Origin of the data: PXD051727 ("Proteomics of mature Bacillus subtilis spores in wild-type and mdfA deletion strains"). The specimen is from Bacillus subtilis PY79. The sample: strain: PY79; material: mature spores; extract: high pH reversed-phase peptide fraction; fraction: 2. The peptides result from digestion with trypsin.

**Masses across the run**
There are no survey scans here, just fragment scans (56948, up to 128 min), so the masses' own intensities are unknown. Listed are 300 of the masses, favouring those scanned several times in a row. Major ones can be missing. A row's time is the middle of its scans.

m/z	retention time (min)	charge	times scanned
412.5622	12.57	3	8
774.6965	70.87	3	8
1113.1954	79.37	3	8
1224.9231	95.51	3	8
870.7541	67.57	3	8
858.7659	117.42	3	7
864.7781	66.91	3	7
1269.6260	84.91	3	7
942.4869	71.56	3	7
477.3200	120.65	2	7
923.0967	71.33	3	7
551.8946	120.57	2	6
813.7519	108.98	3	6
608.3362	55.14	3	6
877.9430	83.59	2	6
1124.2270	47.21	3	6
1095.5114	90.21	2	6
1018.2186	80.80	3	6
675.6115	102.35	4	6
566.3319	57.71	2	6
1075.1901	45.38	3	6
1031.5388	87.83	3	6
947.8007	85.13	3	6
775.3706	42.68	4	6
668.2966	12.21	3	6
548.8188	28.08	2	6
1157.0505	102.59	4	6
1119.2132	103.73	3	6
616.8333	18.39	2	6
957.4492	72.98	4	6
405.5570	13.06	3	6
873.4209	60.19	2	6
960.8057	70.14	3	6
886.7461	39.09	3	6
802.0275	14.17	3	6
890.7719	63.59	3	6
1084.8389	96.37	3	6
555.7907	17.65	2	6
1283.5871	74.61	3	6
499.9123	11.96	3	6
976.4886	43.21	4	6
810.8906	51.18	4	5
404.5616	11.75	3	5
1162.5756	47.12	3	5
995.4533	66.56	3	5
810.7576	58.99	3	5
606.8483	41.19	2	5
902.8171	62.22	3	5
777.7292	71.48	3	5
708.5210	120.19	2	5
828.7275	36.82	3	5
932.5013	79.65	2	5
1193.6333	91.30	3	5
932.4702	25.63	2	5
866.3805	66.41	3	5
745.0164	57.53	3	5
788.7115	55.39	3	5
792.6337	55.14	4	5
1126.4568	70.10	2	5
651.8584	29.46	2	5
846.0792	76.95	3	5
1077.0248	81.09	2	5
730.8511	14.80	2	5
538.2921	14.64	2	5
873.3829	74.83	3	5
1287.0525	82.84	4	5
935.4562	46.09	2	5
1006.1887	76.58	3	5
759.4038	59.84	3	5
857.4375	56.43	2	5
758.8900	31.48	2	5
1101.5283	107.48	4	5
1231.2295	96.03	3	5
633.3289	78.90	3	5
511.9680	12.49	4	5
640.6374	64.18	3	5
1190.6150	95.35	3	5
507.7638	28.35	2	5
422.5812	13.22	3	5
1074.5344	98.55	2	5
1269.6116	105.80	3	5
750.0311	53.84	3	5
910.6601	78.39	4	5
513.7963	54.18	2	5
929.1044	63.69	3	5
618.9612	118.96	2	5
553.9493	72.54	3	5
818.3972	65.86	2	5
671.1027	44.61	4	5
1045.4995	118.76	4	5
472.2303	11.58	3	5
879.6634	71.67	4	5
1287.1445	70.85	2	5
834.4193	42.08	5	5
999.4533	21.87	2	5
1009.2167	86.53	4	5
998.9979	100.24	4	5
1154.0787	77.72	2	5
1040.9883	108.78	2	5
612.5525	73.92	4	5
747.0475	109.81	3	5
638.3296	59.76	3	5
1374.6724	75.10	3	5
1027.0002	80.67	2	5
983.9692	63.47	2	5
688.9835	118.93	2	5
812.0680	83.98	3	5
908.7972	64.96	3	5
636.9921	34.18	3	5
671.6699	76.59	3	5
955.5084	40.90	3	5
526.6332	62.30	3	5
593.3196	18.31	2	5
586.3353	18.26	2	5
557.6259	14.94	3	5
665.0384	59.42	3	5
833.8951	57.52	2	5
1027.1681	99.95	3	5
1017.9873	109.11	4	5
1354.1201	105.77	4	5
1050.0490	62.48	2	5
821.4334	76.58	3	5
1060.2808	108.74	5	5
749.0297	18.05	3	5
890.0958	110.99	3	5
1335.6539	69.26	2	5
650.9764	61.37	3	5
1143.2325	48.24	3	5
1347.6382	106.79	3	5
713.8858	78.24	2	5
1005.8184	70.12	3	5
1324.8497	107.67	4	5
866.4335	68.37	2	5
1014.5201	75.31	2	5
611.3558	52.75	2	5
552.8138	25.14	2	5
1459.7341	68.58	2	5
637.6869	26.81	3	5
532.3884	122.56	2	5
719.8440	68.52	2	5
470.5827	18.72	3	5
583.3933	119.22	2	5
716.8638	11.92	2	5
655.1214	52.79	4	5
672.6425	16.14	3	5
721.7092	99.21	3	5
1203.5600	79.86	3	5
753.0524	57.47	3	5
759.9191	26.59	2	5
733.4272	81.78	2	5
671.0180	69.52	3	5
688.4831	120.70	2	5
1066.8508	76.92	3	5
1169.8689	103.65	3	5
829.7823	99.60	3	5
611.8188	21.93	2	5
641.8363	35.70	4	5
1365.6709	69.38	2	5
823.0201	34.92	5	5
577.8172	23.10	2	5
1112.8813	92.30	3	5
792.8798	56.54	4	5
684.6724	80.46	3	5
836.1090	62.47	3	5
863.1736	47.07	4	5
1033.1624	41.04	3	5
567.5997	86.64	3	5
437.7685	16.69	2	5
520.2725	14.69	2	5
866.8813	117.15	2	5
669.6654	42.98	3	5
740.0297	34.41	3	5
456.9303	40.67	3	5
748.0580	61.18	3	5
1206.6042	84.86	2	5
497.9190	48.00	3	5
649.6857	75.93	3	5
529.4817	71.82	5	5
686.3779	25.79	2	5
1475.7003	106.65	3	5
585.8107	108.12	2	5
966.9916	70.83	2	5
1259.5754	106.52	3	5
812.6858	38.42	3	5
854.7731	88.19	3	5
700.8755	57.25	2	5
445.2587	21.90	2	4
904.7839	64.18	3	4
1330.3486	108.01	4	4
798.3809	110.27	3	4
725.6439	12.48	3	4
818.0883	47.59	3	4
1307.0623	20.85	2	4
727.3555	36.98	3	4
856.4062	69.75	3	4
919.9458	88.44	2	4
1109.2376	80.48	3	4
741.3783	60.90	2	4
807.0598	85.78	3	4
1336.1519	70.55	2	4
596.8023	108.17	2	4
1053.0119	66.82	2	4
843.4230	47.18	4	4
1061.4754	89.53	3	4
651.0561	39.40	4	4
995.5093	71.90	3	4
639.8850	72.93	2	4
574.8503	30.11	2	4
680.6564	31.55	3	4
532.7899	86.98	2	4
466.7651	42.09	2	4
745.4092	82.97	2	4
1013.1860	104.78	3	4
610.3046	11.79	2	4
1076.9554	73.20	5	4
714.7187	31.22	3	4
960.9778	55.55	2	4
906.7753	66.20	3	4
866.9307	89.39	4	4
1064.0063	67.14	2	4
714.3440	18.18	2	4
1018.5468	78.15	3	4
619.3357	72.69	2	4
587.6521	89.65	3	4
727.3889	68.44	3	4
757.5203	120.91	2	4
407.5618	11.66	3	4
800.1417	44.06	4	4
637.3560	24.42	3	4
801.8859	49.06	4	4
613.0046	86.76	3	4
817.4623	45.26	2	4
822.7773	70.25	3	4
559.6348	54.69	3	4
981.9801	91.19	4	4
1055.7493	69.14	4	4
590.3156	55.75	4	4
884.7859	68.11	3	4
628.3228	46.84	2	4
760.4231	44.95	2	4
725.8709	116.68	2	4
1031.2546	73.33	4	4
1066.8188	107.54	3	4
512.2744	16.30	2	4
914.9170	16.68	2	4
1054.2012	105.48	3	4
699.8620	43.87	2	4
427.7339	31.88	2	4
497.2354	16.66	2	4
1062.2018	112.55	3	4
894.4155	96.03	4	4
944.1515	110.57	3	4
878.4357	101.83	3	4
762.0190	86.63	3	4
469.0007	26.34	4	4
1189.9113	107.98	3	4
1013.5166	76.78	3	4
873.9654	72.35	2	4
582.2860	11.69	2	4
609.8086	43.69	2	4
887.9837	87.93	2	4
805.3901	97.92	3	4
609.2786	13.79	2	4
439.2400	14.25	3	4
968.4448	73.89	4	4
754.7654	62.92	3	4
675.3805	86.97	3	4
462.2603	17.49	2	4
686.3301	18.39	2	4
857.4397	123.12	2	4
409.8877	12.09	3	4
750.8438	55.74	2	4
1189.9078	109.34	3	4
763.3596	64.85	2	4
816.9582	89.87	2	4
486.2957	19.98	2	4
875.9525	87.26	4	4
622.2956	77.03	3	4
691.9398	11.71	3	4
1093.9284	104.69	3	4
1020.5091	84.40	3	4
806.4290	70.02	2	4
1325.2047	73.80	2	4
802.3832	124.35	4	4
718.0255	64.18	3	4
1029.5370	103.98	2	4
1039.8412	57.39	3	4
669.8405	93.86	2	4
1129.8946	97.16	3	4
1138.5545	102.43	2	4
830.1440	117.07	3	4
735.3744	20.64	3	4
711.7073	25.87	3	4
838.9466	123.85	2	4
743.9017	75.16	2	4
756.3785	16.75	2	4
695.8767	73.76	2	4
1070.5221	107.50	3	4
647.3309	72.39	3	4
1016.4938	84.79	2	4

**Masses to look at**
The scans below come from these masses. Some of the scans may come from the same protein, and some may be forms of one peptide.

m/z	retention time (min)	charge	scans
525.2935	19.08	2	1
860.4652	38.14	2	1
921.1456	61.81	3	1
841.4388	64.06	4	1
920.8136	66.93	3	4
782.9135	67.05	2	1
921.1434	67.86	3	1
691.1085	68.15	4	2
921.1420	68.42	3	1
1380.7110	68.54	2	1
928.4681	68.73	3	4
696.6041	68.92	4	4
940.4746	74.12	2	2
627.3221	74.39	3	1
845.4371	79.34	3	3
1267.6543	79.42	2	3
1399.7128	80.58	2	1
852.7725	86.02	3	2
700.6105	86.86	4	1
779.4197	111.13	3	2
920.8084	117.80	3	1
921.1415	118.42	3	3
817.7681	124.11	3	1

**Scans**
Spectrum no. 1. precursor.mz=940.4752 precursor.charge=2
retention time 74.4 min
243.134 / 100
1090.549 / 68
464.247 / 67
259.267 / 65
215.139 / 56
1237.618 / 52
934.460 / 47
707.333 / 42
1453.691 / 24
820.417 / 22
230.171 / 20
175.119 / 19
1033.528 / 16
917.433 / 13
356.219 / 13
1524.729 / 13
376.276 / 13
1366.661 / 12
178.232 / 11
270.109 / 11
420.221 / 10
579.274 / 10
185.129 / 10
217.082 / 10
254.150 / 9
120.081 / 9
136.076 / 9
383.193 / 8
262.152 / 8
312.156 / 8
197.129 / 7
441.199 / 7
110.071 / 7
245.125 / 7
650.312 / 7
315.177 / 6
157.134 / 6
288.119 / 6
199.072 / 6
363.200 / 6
Candidate sequences:
* LEIASEFGVNLGADTTSR [almost certain, 99%]
Source protein: Small, acid-soluble spore protein B (sspB, P04832) (or a close relative)
Peak labels: y1 = 175.119; y2 = 262.152; y3 = 363.200; y4 = 464.247; y5 = 579.274; y6 = 650.312; y7 = 707.333; y8 = 820.417; y9 = 934.460; y10 = 1033.528; y11 = 1090.549; y12 = 1237.618; y13 = 1366.661; y14 = 1453.691; y15 = 1524.729; b2 = 243.134; b3 = 356.219; y2-17 = 245.125; y9-17 = 917.433; a2 = 215.139; internal IA-28 = 157.134; internal IA = 185.129; internal SE-18 = 199.072; internal SE = 217.082; internal ASE-18 = 270.109; internal ASE = 288.119; immonium F = 120.081

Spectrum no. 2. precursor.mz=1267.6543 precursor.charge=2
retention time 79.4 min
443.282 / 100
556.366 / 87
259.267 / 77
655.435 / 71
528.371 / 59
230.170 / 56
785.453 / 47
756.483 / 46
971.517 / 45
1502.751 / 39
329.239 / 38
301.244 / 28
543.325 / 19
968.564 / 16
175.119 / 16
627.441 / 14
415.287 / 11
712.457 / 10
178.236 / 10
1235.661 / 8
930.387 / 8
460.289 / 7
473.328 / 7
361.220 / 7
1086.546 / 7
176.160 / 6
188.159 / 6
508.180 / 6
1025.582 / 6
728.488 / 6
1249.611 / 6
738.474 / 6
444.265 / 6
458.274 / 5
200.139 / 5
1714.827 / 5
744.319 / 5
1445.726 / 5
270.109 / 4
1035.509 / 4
Candidate sequences:
* [+229.1629]-VNIVTPDGPVYDADIEM[+15.9949]VSVR [almost certain, 99%]
Source protein: ATP synthase epsilon chain (atpC, P37812)
Peak labels: y1 = 175.119; y3 = 361.220; y4 = 460.289; y9 = 1035.509; b1 = 329.239; b2 = 443.282; b3 = 556.366; b4 = 655.435; b5 = 756.483; b7 = 968.564; b8 = 1025.582; y5-64 = 543.325; y7-64 = 785.453; y9-64 = 971.517; y10-64 = 1086.546; y11-64 = 1249.611; y13-64 = 1445.726; y14-64 = 1502.751; y16-64 = 1714.827; b5-18 = 738.474; a1 = 301.244; a2 = 415.287; a3 = 528.371; a4 = 627.441; a5 = 728.488; p-64^2 = 1235.661; internal PDG = 270.109; cleaved tag = 230.170

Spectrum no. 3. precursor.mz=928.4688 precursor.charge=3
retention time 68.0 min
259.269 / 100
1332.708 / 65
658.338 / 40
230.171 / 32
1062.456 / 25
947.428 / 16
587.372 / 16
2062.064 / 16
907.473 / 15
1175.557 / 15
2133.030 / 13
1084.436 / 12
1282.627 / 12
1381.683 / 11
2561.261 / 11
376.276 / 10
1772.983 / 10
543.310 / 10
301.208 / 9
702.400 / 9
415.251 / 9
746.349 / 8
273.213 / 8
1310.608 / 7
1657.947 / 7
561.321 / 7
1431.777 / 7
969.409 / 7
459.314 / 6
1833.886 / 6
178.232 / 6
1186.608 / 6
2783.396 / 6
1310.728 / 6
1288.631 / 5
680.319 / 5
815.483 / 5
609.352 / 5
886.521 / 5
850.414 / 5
Candidate sequences:
* [+229.1629]-ANQNSSNDLLVPGAAQAIDQM[+15.9949]K[+229.1629] with an aluminium ion in place of three protons (+23.958 Da) (unlocalised) [about even, 40%]
Source protein: Small, acid-soluble spore protein B (sspB, P04832), if the peptide is right
Peak labels: y1 = 376.276; b1 = 301.208; b2 = 415.251; b3 = 543.310; b8 = 1084.436; b10 = 1310.608; b16 = 1833.886; b19 = 2133.030; y2-64 = 459.314; y3-64 = 587.372; y4-64 = 702.400; y5-64 = 815.483; y6-64 = 886.521; y11-64 = 1310.728; a1 = 273.213; p = 2783.396; cleaved tag = 230.171

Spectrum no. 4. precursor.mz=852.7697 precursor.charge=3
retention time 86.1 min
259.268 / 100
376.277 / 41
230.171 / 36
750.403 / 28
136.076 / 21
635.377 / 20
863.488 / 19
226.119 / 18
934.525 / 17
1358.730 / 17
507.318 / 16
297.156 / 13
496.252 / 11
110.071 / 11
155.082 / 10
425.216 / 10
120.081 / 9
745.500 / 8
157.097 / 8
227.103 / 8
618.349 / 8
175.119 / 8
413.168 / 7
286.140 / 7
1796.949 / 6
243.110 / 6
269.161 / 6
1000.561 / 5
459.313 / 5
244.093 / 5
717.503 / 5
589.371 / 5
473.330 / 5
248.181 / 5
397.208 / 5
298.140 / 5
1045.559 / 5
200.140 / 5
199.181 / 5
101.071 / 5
Candidate sequences:
* [+42.0106]-ANQNSSNDLLVPGAAQAIDQMK[+229.1629] [highly likely, 90%]
Source protein: Small, acid-soluble spore protein B (sspB, P04832)
Peak labels: y1 = 376.277; y2 = 507.318; y3 = 635.377; y4 = 750.403; y5 = 863.488; y6 = 934.525; y11 = 1358.730; y3-17 = 618.349; y7-17 = 1045.559; internal PGA = 226.119; internal PGAA = 297.156; internal PGAAQ = 425.216; internal PGAAQA = 496.252; immonium Q = 101.071; cleaved tag = 230.171

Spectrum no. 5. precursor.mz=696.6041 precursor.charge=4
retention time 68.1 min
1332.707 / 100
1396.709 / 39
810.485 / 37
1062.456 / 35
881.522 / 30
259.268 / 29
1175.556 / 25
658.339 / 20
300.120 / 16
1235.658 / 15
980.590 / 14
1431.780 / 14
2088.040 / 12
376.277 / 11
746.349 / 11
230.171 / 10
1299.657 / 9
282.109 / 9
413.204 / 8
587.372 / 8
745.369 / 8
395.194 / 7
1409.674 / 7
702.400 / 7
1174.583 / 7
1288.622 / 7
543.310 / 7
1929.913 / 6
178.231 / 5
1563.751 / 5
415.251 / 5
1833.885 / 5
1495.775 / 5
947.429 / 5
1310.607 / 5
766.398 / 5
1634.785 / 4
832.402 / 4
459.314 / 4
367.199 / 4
Candidate sequences:
* [+229.1629]-ANQNSSNDLLVPGAAQAIDQM[+15.9949]K[+229.1629], carrying an aluminium ion in place of three protons (+23.958 Da) at an undetermined site [about even, 40%]
Source protein: Small, acid-soluble spore protein B (sspB, P04832), if the peptide is right
Peak labels: y1 = 376.277; y4 = 766.398; b2 = 415.251; b3 = 543.310; b10 = 1310.607; b11 = 1409.674; b13 = 1563.751; b14 = 1634.785; b16 = 1833.885; y2-64 = 459.314; y3-64 = 587.372; y4-64 = 702.400; cleaved tag = 230.171

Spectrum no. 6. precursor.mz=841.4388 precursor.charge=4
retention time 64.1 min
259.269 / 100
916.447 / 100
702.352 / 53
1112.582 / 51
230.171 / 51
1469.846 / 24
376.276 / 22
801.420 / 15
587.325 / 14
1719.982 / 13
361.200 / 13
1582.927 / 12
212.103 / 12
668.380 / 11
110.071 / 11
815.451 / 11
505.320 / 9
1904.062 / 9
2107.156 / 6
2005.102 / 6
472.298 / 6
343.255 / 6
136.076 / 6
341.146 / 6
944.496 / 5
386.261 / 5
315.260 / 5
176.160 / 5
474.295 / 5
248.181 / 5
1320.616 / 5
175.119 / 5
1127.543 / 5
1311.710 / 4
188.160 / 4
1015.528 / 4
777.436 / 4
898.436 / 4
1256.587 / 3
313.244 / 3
Candidate sequences:
* [+229.1629]-LEDDVDPNETTGQHLK[+229.1629]PAEFYEK[+229.1629] [almost certain, 99%]
Source protein: tRNA uridine(34) hydroxylase (trhO, O31457)
Peak labels: y1 = 376.276; y2 = 505.320; y3 = 668.380; y4 = 815.451; y5 = 944.496; y6 = 1015.528; y7 = 1112.582; y8 = 1469.846; y9 = 1582.927; y10 = 1719.982; y14 = 2107.156; b1 = 343.255; b2 = 472.298; b3 = 587.325; b4 = 702.352; b5 = 801.420; b6 = 916.447; b8 = 1127.543; b9 = 1256.587; b6-18 = 898.436; a1 = 315.260; internal PN = 212.103; internal PNE = 341.146; immonium H = 110.071; immonium Y = 136.076; cleaved tag = 230.171

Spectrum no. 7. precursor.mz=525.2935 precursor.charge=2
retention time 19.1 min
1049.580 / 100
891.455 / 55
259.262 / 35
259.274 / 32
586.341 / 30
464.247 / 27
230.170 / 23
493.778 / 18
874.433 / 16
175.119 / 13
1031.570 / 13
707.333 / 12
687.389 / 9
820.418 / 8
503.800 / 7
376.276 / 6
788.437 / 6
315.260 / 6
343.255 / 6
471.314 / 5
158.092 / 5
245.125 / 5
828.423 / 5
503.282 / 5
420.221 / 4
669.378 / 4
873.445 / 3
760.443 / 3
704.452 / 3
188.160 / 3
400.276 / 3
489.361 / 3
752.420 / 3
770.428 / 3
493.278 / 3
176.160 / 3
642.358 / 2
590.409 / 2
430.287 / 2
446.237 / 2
Against scan 1, the neutral mass is about 830.36 Da lighter. Shared peaks include that scan's y1, y4 and y7.
Candidate sequences:
* [+229.1629]-LGADTTSR [almost certain, 99%]
Source protein: Small, acid-soluble spore protein B (sspB, P04832) (or a close relative)
Peak labels: y1 = 175.119; y4 = 464.247; y7 = 707.333; b1 = 343.255; b2 = 400.276; b3 = 471.314; b4 = 586.341; b5 = 687.389; b6 = 788.437; y1-17 = 158.092; y2-17 = 245.125; y4-18 = 446.237; b5-18 = 669.378; b6-18 = 770.428; a1 = 315.260; a6 = 760.443; p = 1049.580; cleaved tag = 230.170

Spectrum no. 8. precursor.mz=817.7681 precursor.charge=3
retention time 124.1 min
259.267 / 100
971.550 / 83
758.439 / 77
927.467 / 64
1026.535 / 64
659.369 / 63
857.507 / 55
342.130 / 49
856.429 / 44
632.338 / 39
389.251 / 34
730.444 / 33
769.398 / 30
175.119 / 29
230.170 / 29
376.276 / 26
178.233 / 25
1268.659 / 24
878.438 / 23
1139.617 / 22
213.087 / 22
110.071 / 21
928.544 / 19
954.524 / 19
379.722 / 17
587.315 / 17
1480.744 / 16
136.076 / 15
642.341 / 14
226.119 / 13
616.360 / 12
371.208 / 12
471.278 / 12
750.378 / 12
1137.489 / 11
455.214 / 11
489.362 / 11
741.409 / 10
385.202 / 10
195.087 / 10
Candidate sequences: no reliable match

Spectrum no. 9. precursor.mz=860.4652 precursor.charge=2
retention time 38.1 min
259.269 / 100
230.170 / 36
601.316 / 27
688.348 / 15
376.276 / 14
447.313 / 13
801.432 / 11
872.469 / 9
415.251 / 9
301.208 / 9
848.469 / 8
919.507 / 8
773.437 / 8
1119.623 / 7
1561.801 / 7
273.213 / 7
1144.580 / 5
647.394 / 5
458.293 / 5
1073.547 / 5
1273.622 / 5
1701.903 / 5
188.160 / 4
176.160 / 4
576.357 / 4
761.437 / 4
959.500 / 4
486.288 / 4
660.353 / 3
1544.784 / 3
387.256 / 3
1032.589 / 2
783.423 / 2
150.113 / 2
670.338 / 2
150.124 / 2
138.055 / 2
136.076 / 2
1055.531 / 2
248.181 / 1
Candidate sequences:
* [+229.1629]-ANADSLASNAEAK[+229.1629] [almost certain, 99%]
Source protein: Sporulation-specific N-acetylmuramoyl-L-alanine amidase (cwlC, Q06320)
Peak labels: y1 = 376.276; y2 = 447.313; y3 = 576.357; y4 = 647.394; y5 = 761.437; y6 = 848.469; y7 = 919.507; y8 = 1032.589; y9 = 1119.623; b1 = 301.208; b2 = 415.251; b3 = 486.288; b4 = 601.316; b5 = 688.348; b6 = 801.432; b7 = 872.469; b8 = 959.500; b9 = 1073.547; b10 = 1144.580; b11 = 1273.622; b5-18 = 670.338; b6-18 = 783.423; b9-18 = 1055.531; a1 = 273.213; a2 = 387.256; a3 = 458.293; a5 = 660.353; a6 = 773.437; cleaved tag = 230.170

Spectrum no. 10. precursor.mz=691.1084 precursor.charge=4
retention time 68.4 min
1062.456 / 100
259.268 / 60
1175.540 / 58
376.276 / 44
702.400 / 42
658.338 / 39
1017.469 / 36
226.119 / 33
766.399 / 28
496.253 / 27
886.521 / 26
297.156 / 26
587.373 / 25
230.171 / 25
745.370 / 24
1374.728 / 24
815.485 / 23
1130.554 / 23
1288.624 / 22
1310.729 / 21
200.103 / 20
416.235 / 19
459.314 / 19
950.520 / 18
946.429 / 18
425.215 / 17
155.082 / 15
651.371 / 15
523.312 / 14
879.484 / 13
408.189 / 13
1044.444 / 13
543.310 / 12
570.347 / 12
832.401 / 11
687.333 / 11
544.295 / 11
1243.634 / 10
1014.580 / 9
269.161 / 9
Candidate sequences:
* [+229.1629]-AN[+0.9840]QNSSN[+0.9840]DLLVPGAAQAIDQM[+15.9949]K[+229.1629] [highly likely, 90%]
* [+229.1629]-ANQN[+0.9840]SSN[+0.9840]DLLVPGAAQAIDQM[+15.9949]K[+229.1629] [less likely, 5%]
These differ only in where the modification sits.
Source protein: Small, acid-soluble spore protein B (sspB, P04832)
Peak labels (top candidate): y1 = 376.276; y2 = 523.312; y3 = 651.371; y4 = 766.399; y5 = 879.484; y6 = 950.520; y11 = 1374.728; b2 = 416.235; b3 = 544.295; b4 = 658.338; b5 = 745.370; b6 = 832.401; b8 = 1062.456; b9 = 1175.540; b10 = 1288.624; y2-64 = 459.314; y3-64 = 587.373; y4-64 = 702.400; y5-64 = 815.485; y6-64 = 886.521; y7-64 = 1014.580; y11-64 = 1310.729; b8-18 = 1044.444; internal PG = 155.082; internal AQ = 200.103; internal PGA = 226.119; internal PGAA = 297.156; internal PGAAQ = 425.215; internal PGAAQA = 496.253; cleaved tag = 230.171

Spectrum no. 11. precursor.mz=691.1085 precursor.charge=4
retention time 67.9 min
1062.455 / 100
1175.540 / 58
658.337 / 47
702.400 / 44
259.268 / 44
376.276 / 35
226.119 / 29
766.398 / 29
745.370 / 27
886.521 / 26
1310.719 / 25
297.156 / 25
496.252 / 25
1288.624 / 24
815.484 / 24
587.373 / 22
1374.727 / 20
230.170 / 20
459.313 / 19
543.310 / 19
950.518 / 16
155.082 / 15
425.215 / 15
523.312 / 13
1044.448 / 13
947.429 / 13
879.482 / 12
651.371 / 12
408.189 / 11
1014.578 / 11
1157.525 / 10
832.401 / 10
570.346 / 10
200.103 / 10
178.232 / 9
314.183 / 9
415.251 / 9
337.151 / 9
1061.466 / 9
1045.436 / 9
The same precursor as scan 10. A modification may sit on another residue here, which would move the fragments between the two sites. Shared peaks include that scan's b10, y1, y2, y3, y4, y5, y6 and y11.
Candidate sequences:
* [+229.1629]-ANQN[+0.9840]SSN[+0.9840]DLLVPGAAQAIDQM[+15.9949]K[+229.1629] [almost certain, 98%]
Source protein: Small, acid-soluble spore protein B (sspB, P04832)
Peak labels: y1 = 376.276; y2 = 523.312; y3 = 651.371; y4 = 766.398; y5 = 879.482; y6 = 950.518; y11 = 1374.727; b2 = 415.251; b3 = 543.310; b4 = 658.337; b5 = 745.370; b6 = 832.401; b7 = 947.429; b8 = 1062.455; b9 = 1175.540; b10 = 1288.624; y2-64 = 459.313; y3-64 = 587.373; y4-64 = 702.400; y5-64 = 815.484; y6-64 = 886.521; y7-64 = 1014.578; b8-18 = 1044.448; b8-17 = 1045.436; b9-18 = 1157.525; internal PG = 155.082; internal AQ = 200.103; internal PGA = 226.119; internal PGAA = 297.156; internal PGAAQ = 425.215; internal PGAAQA = 496.252; cleaved tag = 230.170

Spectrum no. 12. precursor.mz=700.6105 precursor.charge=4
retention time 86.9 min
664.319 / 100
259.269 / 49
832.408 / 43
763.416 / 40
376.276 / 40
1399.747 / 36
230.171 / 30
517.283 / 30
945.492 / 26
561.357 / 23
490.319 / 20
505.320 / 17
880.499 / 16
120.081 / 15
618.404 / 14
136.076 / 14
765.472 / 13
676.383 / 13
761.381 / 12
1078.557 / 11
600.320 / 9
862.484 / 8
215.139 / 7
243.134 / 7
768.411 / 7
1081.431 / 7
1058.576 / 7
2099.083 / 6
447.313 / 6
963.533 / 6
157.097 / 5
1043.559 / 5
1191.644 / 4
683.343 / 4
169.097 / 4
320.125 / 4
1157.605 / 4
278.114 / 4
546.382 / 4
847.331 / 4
Candidate sequences:
* [+229.1629]-ESAM[+15.9949]PALLTEN[+0.9840]GFIDTVSDANK[+229.1629] isolated at M+1 [highly likely, 90%]
Source protein: Sporulation-specific N-acetylmuramoyl-L-alanine amidase (cwlC, Q06320)
Peak labels: y1 = 376.276; y2 = 490.319; y3 = 561.357; y4 = 676.383; y5 = 763.416; y6 = 862.484; y7 = 963.533; y8 = 1078.557; y9 = 1191.644; b3 = 517.283; b4 = 664.319; b6 = 832.408; b7 = 945.492; b8 = 1058.576; b4-64 = 600.320; b6-64 = 768.411; internal PA = 169.097; internal LT = 215.139; internal N[+0.9840]GF = 320.125; immonium F = 120.081; cleaved tag = 230.171

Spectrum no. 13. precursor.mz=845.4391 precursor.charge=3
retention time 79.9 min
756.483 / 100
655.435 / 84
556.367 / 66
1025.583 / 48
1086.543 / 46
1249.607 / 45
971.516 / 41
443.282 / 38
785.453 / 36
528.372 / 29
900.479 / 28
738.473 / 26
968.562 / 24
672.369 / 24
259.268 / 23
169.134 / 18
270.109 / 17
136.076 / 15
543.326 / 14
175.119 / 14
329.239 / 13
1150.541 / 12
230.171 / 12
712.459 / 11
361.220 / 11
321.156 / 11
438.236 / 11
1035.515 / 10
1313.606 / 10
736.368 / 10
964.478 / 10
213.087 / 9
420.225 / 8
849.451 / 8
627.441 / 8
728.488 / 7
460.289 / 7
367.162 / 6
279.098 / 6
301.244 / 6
The same neutral mass as scan 2, in a different charge state and at about the same time. The peaks in common include scan 2's b4, b5, b7, b8, y1, y3, y4 and y9.
Candidate sequences:
* [+229.1629]-VNIVTPDGPVYDADIEM[+15.9949]VSVR [almost certain, 99%]
Source protein: ATP synthase epsilon chain (atpC, P37812)
Peak labels: y1 = 175.119; y3 = 361.220; y4 = 460.289; y6 = 736.368; y7 = 849.451; y8 = 964.478; y9 = 1035.515; y10 = 1150.541; y11 = 1313.606; b1 = 329.239; b2 = 443.282; b3 = 556.367; b4 = 655.435; b5 = 756.483; b7 = 968.562; b8 = 1025.583; y5-64 = 543.326; y6-64 = 672.369; y7-64 = 785.453; y8-64 = 900.479; y9-64 = 971.516; y10-64 = 1086.543; y11-64 = 1249.607; b5-18 = 738.473; a1 = 301.244; a3 = 528.372; a4 = 627.441; a5 = 728.488; internal PD = 213.087; internal PDG = 270.109; internal YD = 279.098; internal PDGP = 367.162; immonium Y = 136.076; cleaved tag = 230.171

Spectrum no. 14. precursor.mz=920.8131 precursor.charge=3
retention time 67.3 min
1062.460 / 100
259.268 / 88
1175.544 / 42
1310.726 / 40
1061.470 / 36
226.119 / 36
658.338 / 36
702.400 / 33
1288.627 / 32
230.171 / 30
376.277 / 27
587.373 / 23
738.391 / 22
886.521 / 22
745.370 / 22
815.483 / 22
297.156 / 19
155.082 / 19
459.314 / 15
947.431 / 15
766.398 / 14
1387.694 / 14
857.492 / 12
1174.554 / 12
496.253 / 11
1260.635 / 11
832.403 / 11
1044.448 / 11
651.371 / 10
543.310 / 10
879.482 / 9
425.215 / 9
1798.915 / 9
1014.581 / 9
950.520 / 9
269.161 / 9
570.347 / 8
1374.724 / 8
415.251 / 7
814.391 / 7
Against scan 10, this peptide measures about 0.99 Da lighter. The peaks in common include that scan's b5, b6, y1, y3, y4, y5, y6 and y11. Shifted by that mass: that scan's b2 to 415.251, b3 to 543.310, b8 to 1061.470, b9 to 1174.554.
Candidate sequences:
* [+229.1629]-ANQN[+0.9840]SSNDLLVPGAAQAIDQM[+15.9949]K[+229.1629] [almost certain, 98%]
Source protein: Small, acid-soluble spore protein B (sspB, P04832)
Peak labels: y1 = 376.277; y3 = 651.371; y4 = 766.398; y5 = 879.482; y6 = 950.520; y11 = 1374.724; b2 = 415.251; b3 = 543.310; b4 = 658.338; b5 = 745.370; b6 = 832.403; b8 = 1061.470; b9 = 1174.554; y2-64 = 459.314; y3-64 = 587.373; y4-64 = 702.400; y5-64 = 815.483; y6-64 = 886.521; y7-64 = 1014.581; y11-64 = 1310.726; b6-18 = 814.391; b8-17 = 1044.448; internal PGA = 226.119; internal PGAA = 297.156; internal PGAAQ = 425.215; internal PGAAQA = 496.253; cleaved tag = 230.171

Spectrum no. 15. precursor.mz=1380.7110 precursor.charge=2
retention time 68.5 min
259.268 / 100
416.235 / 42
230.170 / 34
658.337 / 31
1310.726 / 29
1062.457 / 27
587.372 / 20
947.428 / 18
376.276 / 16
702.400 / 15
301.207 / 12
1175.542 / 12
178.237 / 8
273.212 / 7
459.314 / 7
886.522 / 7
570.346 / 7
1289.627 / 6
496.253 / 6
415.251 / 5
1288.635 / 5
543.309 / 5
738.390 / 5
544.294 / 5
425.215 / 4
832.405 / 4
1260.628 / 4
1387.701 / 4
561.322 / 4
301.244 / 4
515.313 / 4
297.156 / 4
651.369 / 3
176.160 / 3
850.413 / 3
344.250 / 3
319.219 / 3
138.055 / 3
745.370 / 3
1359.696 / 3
Candidate sequences:
* [+229.1629]-ANQN[+0.9840]SSNDLLVPGAAQAIDQM[+15.9949]K[+229.1629] [about even, 45%]
* [+229.1629]-AN[+0.9840]QNSSNDLLVPGAAQAIDQM[+15.9949]K[+229.1629] [less likely, 20%]
* [+229.1629]-ANQ[+0.9840]NSSNDLLVPGAAQAIDQM[+15.9949]K[+229.1629] [less likely, 5%]
These differ only in where the modification sits.
Source protein: Small, acid-soluble spore protein B (sspB, P04832), if the peptide is right
Peak labels (top candidate): y1 = 376.276; y3 = 651.369; b1 = 301.207; b2 = 415.251; b3 = 543.309; b4 = 658.337; b5 = 745.370; b6 = 832.405; y2-64 = 459.314; y3-64 = 587.372; y4-64 = 702.400; y6-64 = 886.522; y11-64 = 1310.726; a1 = 273.212; a3 = 515.313; cleaved tag = 230.170

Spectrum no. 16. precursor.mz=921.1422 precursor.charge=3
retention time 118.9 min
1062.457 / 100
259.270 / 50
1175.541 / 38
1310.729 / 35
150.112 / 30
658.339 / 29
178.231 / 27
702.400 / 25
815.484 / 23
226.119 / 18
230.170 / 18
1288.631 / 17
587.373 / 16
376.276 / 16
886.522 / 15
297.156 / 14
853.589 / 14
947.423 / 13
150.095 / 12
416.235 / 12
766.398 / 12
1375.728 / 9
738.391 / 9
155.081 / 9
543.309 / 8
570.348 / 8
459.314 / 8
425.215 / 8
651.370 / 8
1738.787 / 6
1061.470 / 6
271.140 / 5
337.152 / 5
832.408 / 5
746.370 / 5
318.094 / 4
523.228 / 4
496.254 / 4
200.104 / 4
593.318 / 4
Same neutral mass as scan 11, at another charge, but 51 min later. Shared peaks include scan 11's b6, b7, b8, b9, b10, y1, y3 and y4.
Candidate sequences:
* [+229.1629]-ANQN[+0.9840]SSN[+0.9840]DLLVPGAAQAIDQM[+15.9949]K[+229.1629] [about even, 55%]
* [+229.1629]-AN[+0.9840]QNSSN[+0.9840]DLLVPGAAQAIDQM[+15.9949]K[+229.1629] [less likely, 35%]
These differ only in where the modification sits.
Source protein: Small, acid-soluble spore protein B (sspB, P04832)
Peak labels (top candidate): y1 = 376.276; y3 = 651.370; y4 = 766.398; b3 = 543.309; b4 = 658.339; b6 = 832.408; b7 = 947.423; b8 = 1062.457; b9 = 1175.541; b10 = 1288.631; y2-64 = 459.314; y3-64 = 587.373; y4-64 = 702.400; y5-64 = 815.484; y6-64 = 886.522; y11-64 = 1310.729; internal GAA = 200.104; internal PGA = 226.119; internal AAQ = 271.140; internal PGAA = 297.156; internal SN[+0.9840]D = 318.094; internal PGAAQ = 425.215; internal PGAAQA = 496.254; cleaved tag = 230.170

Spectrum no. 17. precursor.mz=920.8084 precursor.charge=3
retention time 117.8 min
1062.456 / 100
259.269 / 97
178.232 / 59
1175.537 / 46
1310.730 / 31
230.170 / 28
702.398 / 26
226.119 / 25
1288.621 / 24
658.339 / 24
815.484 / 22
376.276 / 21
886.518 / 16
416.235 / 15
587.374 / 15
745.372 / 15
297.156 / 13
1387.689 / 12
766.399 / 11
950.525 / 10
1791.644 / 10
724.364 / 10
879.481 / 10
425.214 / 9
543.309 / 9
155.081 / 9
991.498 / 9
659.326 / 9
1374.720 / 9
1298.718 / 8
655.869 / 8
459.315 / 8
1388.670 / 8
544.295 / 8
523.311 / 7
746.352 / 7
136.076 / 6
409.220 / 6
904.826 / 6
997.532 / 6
Same precursor as scan 14, but 51 min later. A modification may sit on another residue here, which would move the fragments between the two sites. Shared peaks include that scan's b4, b5, y1, y4, y5, y6 and y11.
Candidate sequences:
* [+229.1629]-AN[+0.9840]QNSSNDLLVPGAAQAIDQM[+15.9949]K[+229.1629] [highly likely, 85%]
Source protein: Small, acid-soluble spore protein B (sspB, P04832)
Peak labels: y1 = 376.276; y2 = 523.311; y4 = 766.399; y5 = 879.481; y6 = 950.525; y11 = 1374.720; b2 = 416.235; b3 = 544.295; b4 = 658.339; b5 = 745.372; y2-64 = 459.315; y3-64 = 587.374; y4-64 = 702.398; y5-64 = 815.484; y6-64 = 886.518; y11-64 = 1310.730; cleaved tag = 230.170

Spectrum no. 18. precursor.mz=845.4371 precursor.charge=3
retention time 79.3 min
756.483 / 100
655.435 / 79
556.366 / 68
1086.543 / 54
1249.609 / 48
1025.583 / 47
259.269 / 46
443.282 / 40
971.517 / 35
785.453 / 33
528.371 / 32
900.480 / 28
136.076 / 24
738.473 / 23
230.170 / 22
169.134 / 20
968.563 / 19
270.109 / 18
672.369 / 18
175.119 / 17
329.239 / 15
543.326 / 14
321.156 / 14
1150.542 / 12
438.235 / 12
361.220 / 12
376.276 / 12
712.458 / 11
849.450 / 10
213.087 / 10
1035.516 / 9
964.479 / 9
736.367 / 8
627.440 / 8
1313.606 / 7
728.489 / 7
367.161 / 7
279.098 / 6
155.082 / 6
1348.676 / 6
Same neutral mass as scan 2, in a different charge state and at about the same time. Recurring here: that scan's b3, b4, b5, b7, b8, y1, y3 and y9.
Candidate sequences:
* [+229.1629]-VNIVTPDGPVYDADIEM[+15.9949]VSVR [almost certain, 99%]
Source protein: ATP synthase epsilon chain (atpC, P37812)
Peak labels: y1 = 175.119; y3 = 361.220; y6 = 736.367; y7 = 849.450; y8 = 964.479; y9 = 1035.516; y10 = 1150.542; y11 = 1313.606; b1 = 329.239; b2 = 443.282; b3 = 556.366; b4 = 655.435; b5 = 756.483; b7 = 968.563; b8 = 1025.583; y5-64 = 543.326; y6-64 = 672.369; y7-64 = 785.453; y8-64 = 900.480; y9-64 = 971.517; y10-64 = 1086.543; y11-64 = 1249.609; y12-64 = 1348.676; b5-18 = 738.473; a3 = 528.371; a4 = 627.440; a5 = 728.489; internal GP = 155.082; internal PD = 213.087; internal PDG = 270.109; internal YD = 279.098; internal PDGP = 367.161; immonium Y = 136.076; cleaved tag = 230.170

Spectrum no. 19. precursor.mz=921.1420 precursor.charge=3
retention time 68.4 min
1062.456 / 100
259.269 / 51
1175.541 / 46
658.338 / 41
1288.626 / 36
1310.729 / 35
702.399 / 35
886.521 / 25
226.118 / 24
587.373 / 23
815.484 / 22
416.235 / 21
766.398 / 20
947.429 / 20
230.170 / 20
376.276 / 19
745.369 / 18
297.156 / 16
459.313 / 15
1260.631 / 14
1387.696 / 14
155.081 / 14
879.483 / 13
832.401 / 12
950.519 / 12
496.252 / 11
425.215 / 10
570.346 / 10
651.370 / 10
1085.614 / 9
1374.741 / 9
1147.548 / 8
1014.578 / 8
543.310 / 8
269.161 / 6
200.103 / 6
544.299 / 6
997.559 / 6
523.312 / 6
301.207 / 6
The same neutral mass as scan 10, at another charge and at about the same time. Recurring here: that scan's b9, b10, y1, y2, y3, y4, y5 and y6.
Candidate sequences:
* [+229.1629]-AN[+0.9840]QNSSN[+0.9840]DLLVPGAAQAIDQM[+15.9949]K[+229.1629] [highly likely, 90%]
* [+229.1629]-ANQN[+0.9840]SSN[+0.9840]DLLVPGAAQAIDQM[+15.9949]K[+229.1629] [less likely, 10%]
These differ only in where the modification sits.
Source protein: Small, acid-soluble spore protein B (sspB, P04832)
Peak labels (top candidate): y1 = 376.276; y2 = 523.312; y3 = 651.370; y4 = 766.398; y5 = 879.483; y6 = 950.519; b1 = 301.207; b2 = 416.235; b3 = 544.299; b4 = 658.338; b5 = 745.369; b6 = 832.401; b7 = 947.429; b8 = 1062.456; b9 = 1175.541; b10 = 1288.626; b11 = 1387.696; y2-64 = 459.313; y3-64 = 587.373; y4-64 = 702.399; y5-64 = 815.484; y6-64 = 886.521; y7-64 = 1014.578; y8-64 = 1085.614; y11-64 = 1310.729; a9 = 1147.548; a10 = 1260.631; internal PG = 155.081; internal AQ = 200.103; internal PGA = 226.118; internal PGAA = 297.156; internal PGAAQ = 425.215; internal PGAAQA = 496.252; cleaved tag = 230.170

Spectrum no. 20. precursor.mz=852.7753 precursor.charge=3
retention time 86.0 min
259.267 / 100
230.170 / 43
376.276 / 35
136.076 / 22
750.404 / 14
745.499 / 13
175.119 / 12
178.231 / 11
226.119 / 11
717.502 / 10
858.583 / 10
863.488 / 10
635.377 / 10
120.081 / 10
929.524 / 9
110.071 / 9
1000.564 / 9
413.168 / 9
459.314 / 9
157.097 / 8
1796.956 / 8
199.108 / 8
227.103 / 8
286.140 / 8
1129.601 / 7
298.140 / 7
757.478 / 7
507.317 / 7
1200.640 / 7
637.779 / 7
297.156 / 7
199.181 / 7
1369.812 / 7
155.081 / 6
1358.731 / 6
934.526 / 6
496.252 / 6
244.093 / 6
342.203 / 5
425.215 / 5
The same precursor as scan 4 and at about the same time. Recurring here: that scan's y1, y2, y3, y4, y5, y6 and y11.
Candidate sequences:
* [+42.0106]-ANQNSSNDLLVPGAAQAIDQMK[+229.1629] [highly likely, 90%]
Source protein: Small, acid-soluble spore protein B (sspB, P04832)
Peak labels: y1 = 376.276; y2 = 507.317; y3 = 635.377; y4 = 750.404; y5 = 863.488; y6 = 934.526; y11 = 1358.731; cleaved tag = 230.170

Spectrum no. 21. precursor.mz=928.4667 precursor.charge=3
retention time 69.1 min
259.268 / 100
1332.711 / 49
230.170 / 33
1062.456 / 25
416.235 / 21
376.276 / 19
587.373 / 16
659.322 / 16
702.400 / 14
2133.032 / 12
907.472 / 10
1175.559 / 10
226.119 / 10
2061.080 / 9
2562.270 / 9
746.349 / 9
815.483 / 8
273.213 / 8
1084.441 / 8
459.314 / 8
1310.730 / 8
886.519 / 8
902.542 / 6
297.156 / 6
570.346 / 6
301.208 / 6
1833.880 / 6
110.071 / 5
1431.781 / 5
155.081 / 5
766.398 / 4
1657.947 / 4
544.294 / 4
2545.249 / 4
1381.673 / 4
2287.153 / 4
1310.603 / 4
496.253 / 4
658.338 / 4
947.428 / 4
Candidate sequences:
* [+229.1629]-ANQNSSNDLLVPGAAQAIDQM[+15.9949]K[+229.1629] plus an aluminium ion in place of three protons (+23.958 Da), site not determined [about even, 40%]
Source protein: Small, acid-soluble spore protein B (sspB, P04832), if the peptide is right
Peak labels: y1 = 376.276; y4 = 766.398; b1 = 301.208; b8 = 1084.441; b10 = 1310.603; b16 = 1833.880; b19 = 2133.032; y2-64 = 459.314; y3-64 = 587.373; y4-64 = 702.400; y5-64 = 815.483; y6-64 = 886.519; y11-64 = 1310.730; a1 = 273.213; cleaved tag = 230.170

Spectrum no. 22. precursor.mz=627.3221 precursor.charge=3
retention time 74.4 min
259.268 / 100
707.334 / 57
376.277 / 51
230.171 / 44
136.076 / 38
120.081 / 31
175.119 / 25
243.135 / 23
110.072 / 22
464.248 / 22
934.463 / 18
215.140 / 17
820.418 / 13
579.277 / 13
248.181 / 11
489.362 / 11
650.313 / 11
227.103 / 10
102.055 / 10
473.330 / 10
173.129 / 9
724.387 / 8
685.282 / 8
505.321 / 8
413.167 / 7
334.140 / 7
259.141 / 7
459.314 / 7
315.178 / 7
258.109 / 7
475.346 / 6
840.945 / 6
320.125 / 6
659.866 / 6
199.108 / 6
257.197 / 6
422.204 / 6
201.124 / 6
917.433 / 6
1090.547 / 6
Same neutral mass as scan 1, in a different charge state and at about the same time. Recurring here: that scan's y1, y4, y5, y6, y7, y8, y9 and y11.
Candidate sequences:
* LEIASEFGVNLGADTTSR [almost certain, 99%]
Source protein: Small, acid-soluble spore protein B (sspB, P04832) (or a close relative)
Peak labels: y1 = 175.119; y4 = 464.248; y5 = 579.277; y6 = 650.313; y7 = 707.334; y8 = 820.418; y9 = 934.463; y11 = 1090.547; b2 = 243.135; y9-17 = 917.433; a2 = 215.140; internal EFG = 334.140; immonium E = 102.055; immonium F = 120.081

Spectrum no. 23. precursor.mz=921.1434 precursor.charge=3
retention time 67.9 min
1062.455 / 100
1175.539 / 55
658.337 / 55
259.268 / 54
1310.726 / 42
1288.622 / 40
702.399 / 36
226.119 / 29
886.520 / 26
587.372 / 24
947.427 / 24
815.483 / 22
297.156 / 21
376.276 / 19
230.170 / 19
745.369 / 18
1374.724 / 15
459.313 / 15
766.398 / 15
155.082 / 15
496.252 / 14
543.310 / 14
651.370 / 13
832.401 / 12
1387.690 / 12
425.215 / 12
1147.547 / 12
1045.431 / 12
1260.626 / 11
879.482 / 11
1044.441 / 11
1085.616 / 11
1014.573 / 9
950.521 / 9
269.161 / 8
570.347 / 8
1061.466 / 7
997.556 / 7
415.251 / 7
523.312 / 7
Same neutral mass as scan 11, in a different charge state and at about the same time. Recurring here: scan 11's b10, y1, y2, y3, y4, y5, y6 and y11.
Candidate sequences:
* [+229.1629]-ANQN[+0.9840]SSN[+0.9840]DLLVPGAAQAIDQM[+15.9949]K[+229.1629] [almost certain, 99%]
Source protein: Small, acid-soluble spore protein B (sspB, P04832)
Peak labels: y1 = 376.276; y2 = 523.312; y3 = 651.370; y4 = 766.398; y5 = 879.482; y6 = 950.521; y11 = 1374.724; b2 = 415.251; b3 = 543.310; b4 = 658.337; b5 = 745.369; b6 = 832.401; b7 = 947.427; b8 = 1062.455; b9 = 1175.539; b10 = 1288.622; b11 = 1387.690; y2-64 = 459.313; y3-64 = 587.372; y4-64 = 702.399; y5-64 = 815.483; y6-64 = 886.520; y7-64 = 1014.573; y8-64 = 1085.616; y11-64 = 1310.726; b8-18 = 1044.441; b8-17 = 1045.431; a9 = 1147.547; a10 = 1260.626; internal PG = 155.082; internal PGA = 226.119; internal PGAA = 297.156; internal PGAAQ = 425.215; internal PGAAQA = 496.252; cleaved tag = 230.170

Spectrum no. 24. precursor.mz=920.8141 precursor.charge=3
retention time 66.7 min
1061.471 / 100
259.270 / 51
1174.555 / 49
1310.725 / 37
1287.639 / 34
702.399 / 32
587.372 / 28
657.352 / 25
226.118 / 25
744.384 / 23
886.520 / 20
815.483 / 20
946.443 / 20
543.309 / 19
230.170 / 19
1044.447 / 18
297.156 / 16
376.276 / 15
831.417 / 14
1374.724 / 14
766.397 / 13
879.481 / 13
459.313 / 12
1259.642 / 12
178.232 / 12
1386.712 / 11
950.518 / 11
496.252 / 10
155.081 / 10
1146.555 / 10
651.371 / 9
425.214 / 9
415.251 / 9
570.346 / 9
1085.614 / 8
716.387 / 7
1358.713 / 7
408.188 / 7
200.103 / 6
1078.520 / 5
The same precursor as scan 14. A modification may sit on another residue here, which would move the fragments between the two sites. The peaks in common include scan 14's b8, b9, y1, y3, y4, y5, y6 and y11.
Candidate sequences:
* [+229.1629]-ANQNSSN[+0.9840]DLLVPGAAQAIDQM[+15.9949]K[+229.1629] [almost certain, 99%]
Source protein: Small, acid-soluble spore protein B (sspB, P04832)
Peak labels: y1 = 376.276; y3 = 651.371; y4 = 766.397; y5 = 879.481; y6 = 950.518; y11 = 1374.724; b2 = 415.251; b3 = 543.309; b4 = 657.352; b5 = 744.384; b6 = 831.417; b7 = 946.443; b8 = 1061.471; b9 = 1174.555; b10 = 1287.639; b11 = 1386.712; y2-64 = 459.313; y3-64 = 587.372; y4-64 = 702.399; y5-64 = 815.483; y6-64 = 886.520; y8-64 = 1085.614; y11-64 = 1310.725; b8-17 = 1044.447; a5 = 716.387; a9 = 1146.555; a10 = 1259.642; a11 = 1358.713; internal PG = 155.081; internal AQ = 200.103; internal PGA = 226.118; internal PGAA = 297.156; internal PGAAQ = 425.214; internal PGAAQA = 496.252; cleaved tag = 230.170

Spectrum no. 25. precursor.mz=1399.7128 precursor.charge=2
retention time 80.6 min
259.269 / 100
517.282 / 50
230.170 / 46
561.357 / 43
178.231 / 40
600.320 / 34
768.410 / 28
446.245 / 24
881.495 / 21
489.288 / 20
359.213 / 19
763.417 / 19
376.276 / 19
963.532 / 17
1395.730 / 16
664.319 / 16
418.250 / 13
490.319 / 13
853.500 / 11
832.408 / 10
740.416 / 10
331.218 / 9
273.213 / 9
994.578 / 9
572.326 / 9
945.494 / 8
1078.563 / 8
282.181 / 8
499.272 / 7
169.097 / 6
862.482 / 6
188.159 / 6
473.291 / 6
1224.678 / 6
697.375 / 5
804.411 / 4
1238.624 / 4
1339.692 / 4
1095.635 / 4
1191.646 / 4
Candidate sequences:
* [+229.1629]-ESAM[+15.9949]PALLTEN[+0.9840]GFIDTVSDANK[+229.1629] [highly likely, 90%]
Source protein: Sporulation-specific N-acetylmuramoyl-L-alanine amidase (cwlC, Q06320)
Peak labels: y1 = 376.276; y2 = 490.319; y3 = 561.357; y5 = 763.417; y6 = 862.482; y7 = 963.532; y8 = 1078.563; y9 = 1191.646; y11 = 1395.730; b1 = 359.213; b2 = 446.245; b3 = 517.282; b4 = 664.319; b6 = 832.408; b7 = 945.494; y2-17 = 473.291; b3-18 = 499.272; b4-64 = 600.320; b5-64 = 697.375; b6-64 = 768.410; b7-64 = 881.495; b8-64 = 994.578; b11-64 = 1339.692; a1 = 331.218; a2 = 418.250; a3 = 489.288; a6 = 804.411; internal PA = 169.097; internal PAL = 282.181; cleaved tag = 230.170

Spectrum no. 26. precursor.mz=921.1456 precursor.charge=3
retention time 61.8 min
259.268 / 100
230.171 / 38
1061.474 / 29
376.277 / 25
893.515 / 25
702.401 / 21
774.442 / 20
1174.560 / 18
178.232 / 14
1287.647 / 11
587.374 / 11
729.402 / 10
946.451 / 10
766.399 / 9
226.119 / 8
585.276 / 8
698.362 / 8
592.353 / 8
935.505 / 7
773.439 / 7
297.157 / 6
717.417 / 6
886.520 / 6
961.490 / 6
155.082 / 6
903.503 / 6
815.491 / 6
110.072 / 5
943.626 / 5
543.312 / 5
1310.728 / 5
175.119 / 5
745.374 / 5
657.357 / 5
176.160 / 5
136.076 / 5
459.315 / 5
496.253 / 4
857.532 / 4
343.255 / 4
Candidate sequences:
* [+229.1629]-ANQNSSN[+0.9840]DLLVPGAAQAIDQM[+15.9949]K[+229.1629] isolated at M+1 [highly likely, 85%]
Source protein: Small, acid-soluble spore protein B (sspB, P04832)
Peak labels: y1 = 376.277; y4 = 766.399; b3 = 543.312; b4 = 657.357; b7 = 946.451; b8 = 1061.474; b9 = 1174.560; b10 = 1287.647; y2-64 = 459.315; y3-64 = 587.374; y4-64 = 702.401; y5-64 = 815.491; y6-64 = 886.520; y11-64 = 1310.728; internal PGA = 226.119; internal PGAA = 297.157; internal PGAAQA = 496.253; cleaved tag = 230.171

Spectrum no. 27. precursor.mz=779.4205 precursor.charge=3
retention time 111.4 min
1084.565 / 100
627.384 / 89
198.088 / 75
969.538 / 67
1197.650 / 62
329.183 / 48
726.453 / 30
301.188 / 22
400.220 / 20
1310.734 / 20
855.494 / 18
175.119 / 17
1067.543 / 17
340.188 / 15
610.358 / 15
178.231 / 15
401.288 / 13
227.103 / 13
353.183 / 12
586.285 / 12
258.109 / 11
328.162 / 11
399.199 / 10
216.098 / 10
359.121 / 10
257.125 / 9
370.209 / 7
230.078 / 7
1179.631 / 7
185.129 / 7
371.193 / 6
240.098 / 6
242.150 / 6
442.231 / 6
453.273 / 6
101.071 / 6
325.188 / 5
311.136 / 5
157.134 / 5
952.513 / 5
Candidate sequences: not identified

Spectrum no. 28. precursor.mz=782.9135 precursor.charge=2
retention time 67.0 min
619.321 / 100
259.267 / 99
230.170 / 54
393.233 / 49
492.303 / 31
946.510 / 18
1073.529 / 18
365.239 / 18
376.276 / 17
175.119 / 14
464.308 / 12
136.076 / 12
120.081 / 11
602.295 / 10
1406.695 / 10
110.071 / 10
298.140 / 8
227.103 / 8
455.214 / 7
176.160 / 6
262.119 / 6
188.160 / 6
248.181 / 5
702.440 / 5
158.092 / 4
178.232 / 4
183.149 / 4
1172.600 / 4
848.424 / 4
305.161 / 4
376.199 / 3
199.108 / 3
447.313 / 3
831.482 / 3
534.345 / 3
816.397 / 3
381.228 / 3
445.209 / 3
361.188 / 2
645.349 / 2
Candidate sequences:
* [+229.1629]-YVPIEDPEAFR [almost certain, 99%]
Source protein: tRNA uridine(34) hydroxylase (trhO, O31457)
Peak labels: y1 = 175.119; y5 = 619.321; y9 = 1073.529; b1 = 393.233; b2 = 492.303; b4 = 702.440; b5 = 831.482; b6 = 946.510; b8 = 1172.600; y1-17 = 158.092; y2-17 = 305.161; y3-17 = 376.199; y5-17 = 602.295; a1 = 365.239; a2 = 464.308; internal PE-28 = 199.108; internal PE = 227.103; internal PEA = 298.140; internal PEAF = 445.209; internal PIED = 455.214; immonium F = 120.081; immonium Y = 136.076; cleaved tag = 230.170

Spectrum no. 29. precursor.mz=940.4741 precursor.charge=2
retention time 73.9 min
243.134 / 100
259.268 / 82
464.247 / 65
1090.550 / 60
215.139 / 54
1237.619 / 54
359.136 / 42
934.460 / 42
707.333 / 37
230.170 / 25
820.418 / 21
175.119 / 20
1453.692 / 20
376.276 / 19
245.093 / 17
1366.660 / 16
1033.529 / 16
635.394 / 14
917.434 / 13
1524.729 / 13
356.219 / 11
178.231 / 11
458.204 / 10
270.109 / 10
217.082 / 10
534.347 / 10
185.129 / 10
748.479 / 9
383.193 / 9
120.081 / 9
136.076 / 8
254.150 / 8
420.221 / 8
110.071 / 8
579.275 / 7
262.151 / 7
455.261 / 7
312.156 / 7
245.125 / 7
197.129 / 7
The same precursor as scan 1. The peaks in common include scan 1's y8, y9, y10, y11, y12, y13, y14 and y15.
Candidate sequences:
* LEIASEFGVNLGADTTSR [almost certain, 99%]
Source protein: Small, acid-soluble spore protein B (sspB, P04832) (or a close relative)
Peak labels: y1 = 175.119; y2 = 262.151; y4 = 464.247; y5 = 579.275; y7 = 707.333; y8 = 820.418; y9 = 934.460; y10 = 1033.529; y11 = 1090.550; y12 = 1237.619; y13 = 1366.660; y14 = 1453.692; y15 = 1524.729; b2 = 243.134; b3 = 356.219; y2-17 = 245.125; y9-17 = 917.434; a2 = 215.139; internal IA = 185.129; internal SE = 217.082; immonium F = 120.081

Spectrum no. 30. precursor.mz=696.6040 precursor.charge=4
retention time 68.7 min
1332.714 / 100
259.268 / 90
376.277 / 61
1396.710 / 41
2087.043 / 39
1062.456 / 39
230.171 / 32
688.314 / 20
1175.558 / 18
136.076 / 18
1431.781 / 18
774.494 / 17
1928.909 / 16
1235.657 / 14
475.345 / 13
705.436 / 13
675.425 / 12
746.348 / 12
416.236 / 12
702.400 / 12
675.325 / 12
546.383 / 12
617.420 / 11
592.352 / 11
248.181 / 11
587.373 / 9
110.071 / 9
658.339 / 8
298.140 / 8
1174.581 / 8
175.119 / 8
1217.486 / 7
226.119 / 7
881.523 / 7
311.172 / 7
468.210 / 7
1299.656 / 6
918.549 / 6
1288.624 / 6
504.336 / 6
Candidate sequences:
* [+229.1629]-ANQNSSNDLLVPGAAQAIDQM[+15.9949]K[+229.1629] plus an aluminium ion in place of three protons (+23.958 Da), site not determined [less likely, 35%]
Source protein: Small, acid-soluble spore protein B (sspB, P04832), if the peptide is right
Peak labels: y1 = 376.277; y3-64 = 587.373; y4-64 = 702.400; cleaved tag = 230.171

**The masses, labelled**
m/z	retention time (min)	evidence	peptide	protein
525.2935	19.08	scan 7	[+229.1629]-LGADTTSR	sspB (or a close relative)
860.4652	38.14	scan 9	[+229.1629]-ANADSLASNAEAK[+229.1629]	cwlC
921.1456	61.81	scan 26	[+229.1629]-ANQNSSN[+0.9840]DLLVPGAAQAIDQM[+15.9949]K[+229.1629] isolated at M+1	sspB
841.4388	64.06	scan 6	[+229.1629]-LEDDVDPNETTGQHLK[+229.1629]PAEFYEK[+229.1629]	trhO
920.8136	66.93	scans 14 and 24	[+229.1629]-ANQNSSN[+0.9840]DLLVPGAAQAIDQM[+15.9949]K[+229.1629]	sspB
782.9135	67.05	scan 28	[+229.1629]-YVPIEDPEAFR	trhO
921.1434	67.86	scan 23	[+229.1629]-ANQN[+0.9840]SSN[+0.9840]DLLVPGAAQAIDQM[+15.9949]K[+229.1629]	sspB
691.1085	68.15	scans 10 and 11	[+229.1629]-ANQN[+0.9840]SSN[+0.9840]DLLVPGAAQAIDQM[+15.9949]K[+229.1629]	sspB
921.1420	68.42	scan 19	[+229.1629]-AN[+0.9840]QNSSN[+0.9840]DLLVPGAAQAIDQM[+15.9949]K[+229.1629] (site uncertain)	sspB
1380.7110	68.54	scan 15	[+229.1629]-ANQN[+0.9840]SSNDLLVPGAAQAIDQM[+15.9949]K[+229.1629] (only a guess)	sspB, if the peptide is right
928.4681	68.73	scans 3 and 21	[+229.1629]-ANQNSSNDLLVPGAAQAIDQM[+15.9949]K[+229.1629] with an aluminium ion in place of three protons (+23.958 Da) (unlocalised) (only a guess)	sspB, if the peptide is right
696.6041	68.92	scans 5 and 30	[+229.1629]-ANQNSSNDLLVPGAAQAIDQM[+15.9949]K[+229.1629] + an aluminium ion in place of three protons (+23.958 Da) (site open) (only a guess)	sspB, if the peptide is right
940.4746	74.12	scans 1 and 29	LEIASEFGVNLGADTTSR	sspB (or a close relative)
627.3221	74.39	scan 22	LEIASEFGVNLGADTTSR	sspB (or a close relative)
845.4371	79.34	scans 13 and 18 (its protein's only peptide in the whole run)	[+229.1629]-VNIVTPDGPVYDADIEM[+15.9949]VSVR	atpC (rests on one peptide)
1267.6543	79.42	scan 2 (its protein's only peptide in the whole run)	[+229.1629]-VNIVTPDGPVYDADIEM[+15.9949]VSVR	atpC (rests on one peptide)
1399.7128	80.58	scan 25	[+229.1629]-ESAM[+15.9949]PALLTEN[+0.9840]GFIDTVSDANK[+229.1629]	cwlC
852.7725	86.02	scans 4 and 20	[+42.0106]-ANQNSSNDLLVPGAAQAIDQMK[+229.1629]	sspB
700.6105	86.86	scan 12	[+229.1629]-ESAM[+15.9949]PALLTEN[+0.9840]GFIDTVSDANK[+229.1629] isolated at M+1	cwlC
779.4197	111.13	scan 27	unknown	-
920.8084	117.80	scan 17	[+229.1629]-AN[+0.9840]QNSSNDLLVPGAAQAIDQM[+15.9949]K[+229.1629]	sspB
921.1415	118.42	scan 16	[+229.1629]-ANQN[+0.9840]SSN[+0.9840]DLLVPGAAQAIDQM[+15.9949]K[+229.1629] (site uncertain)	sspB
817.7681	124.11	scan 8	unknown	-

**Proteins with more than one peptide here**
- Scans 1, 4, 7, 10, 11, 14, 16, 17, 19, 20, 22, 23, 24, 26 and 29: 3 peptides of Small, acid-soluble spore protein B (sspB, P04832). These scans cover residues 2-41 of its 67 residues. 2 of the peptides could also come from a close relative. Scans 3, 5, 15, 21 and 30 may belong here too.
- Scans 6 and 28: 2 peptides of tRNA uridine(34) hydroxylase (trhO, O31457). These scans cover residues 13-23 and 101-123 of its 322 residues.
- Scans 9, 12 and 25: 2 peptides of Sporulation-specific N-acetylmuramoyl-L-alanine amidase (cwlC, Q06320). These scans cover residues 132-153 and 197-209 of its 255 residues.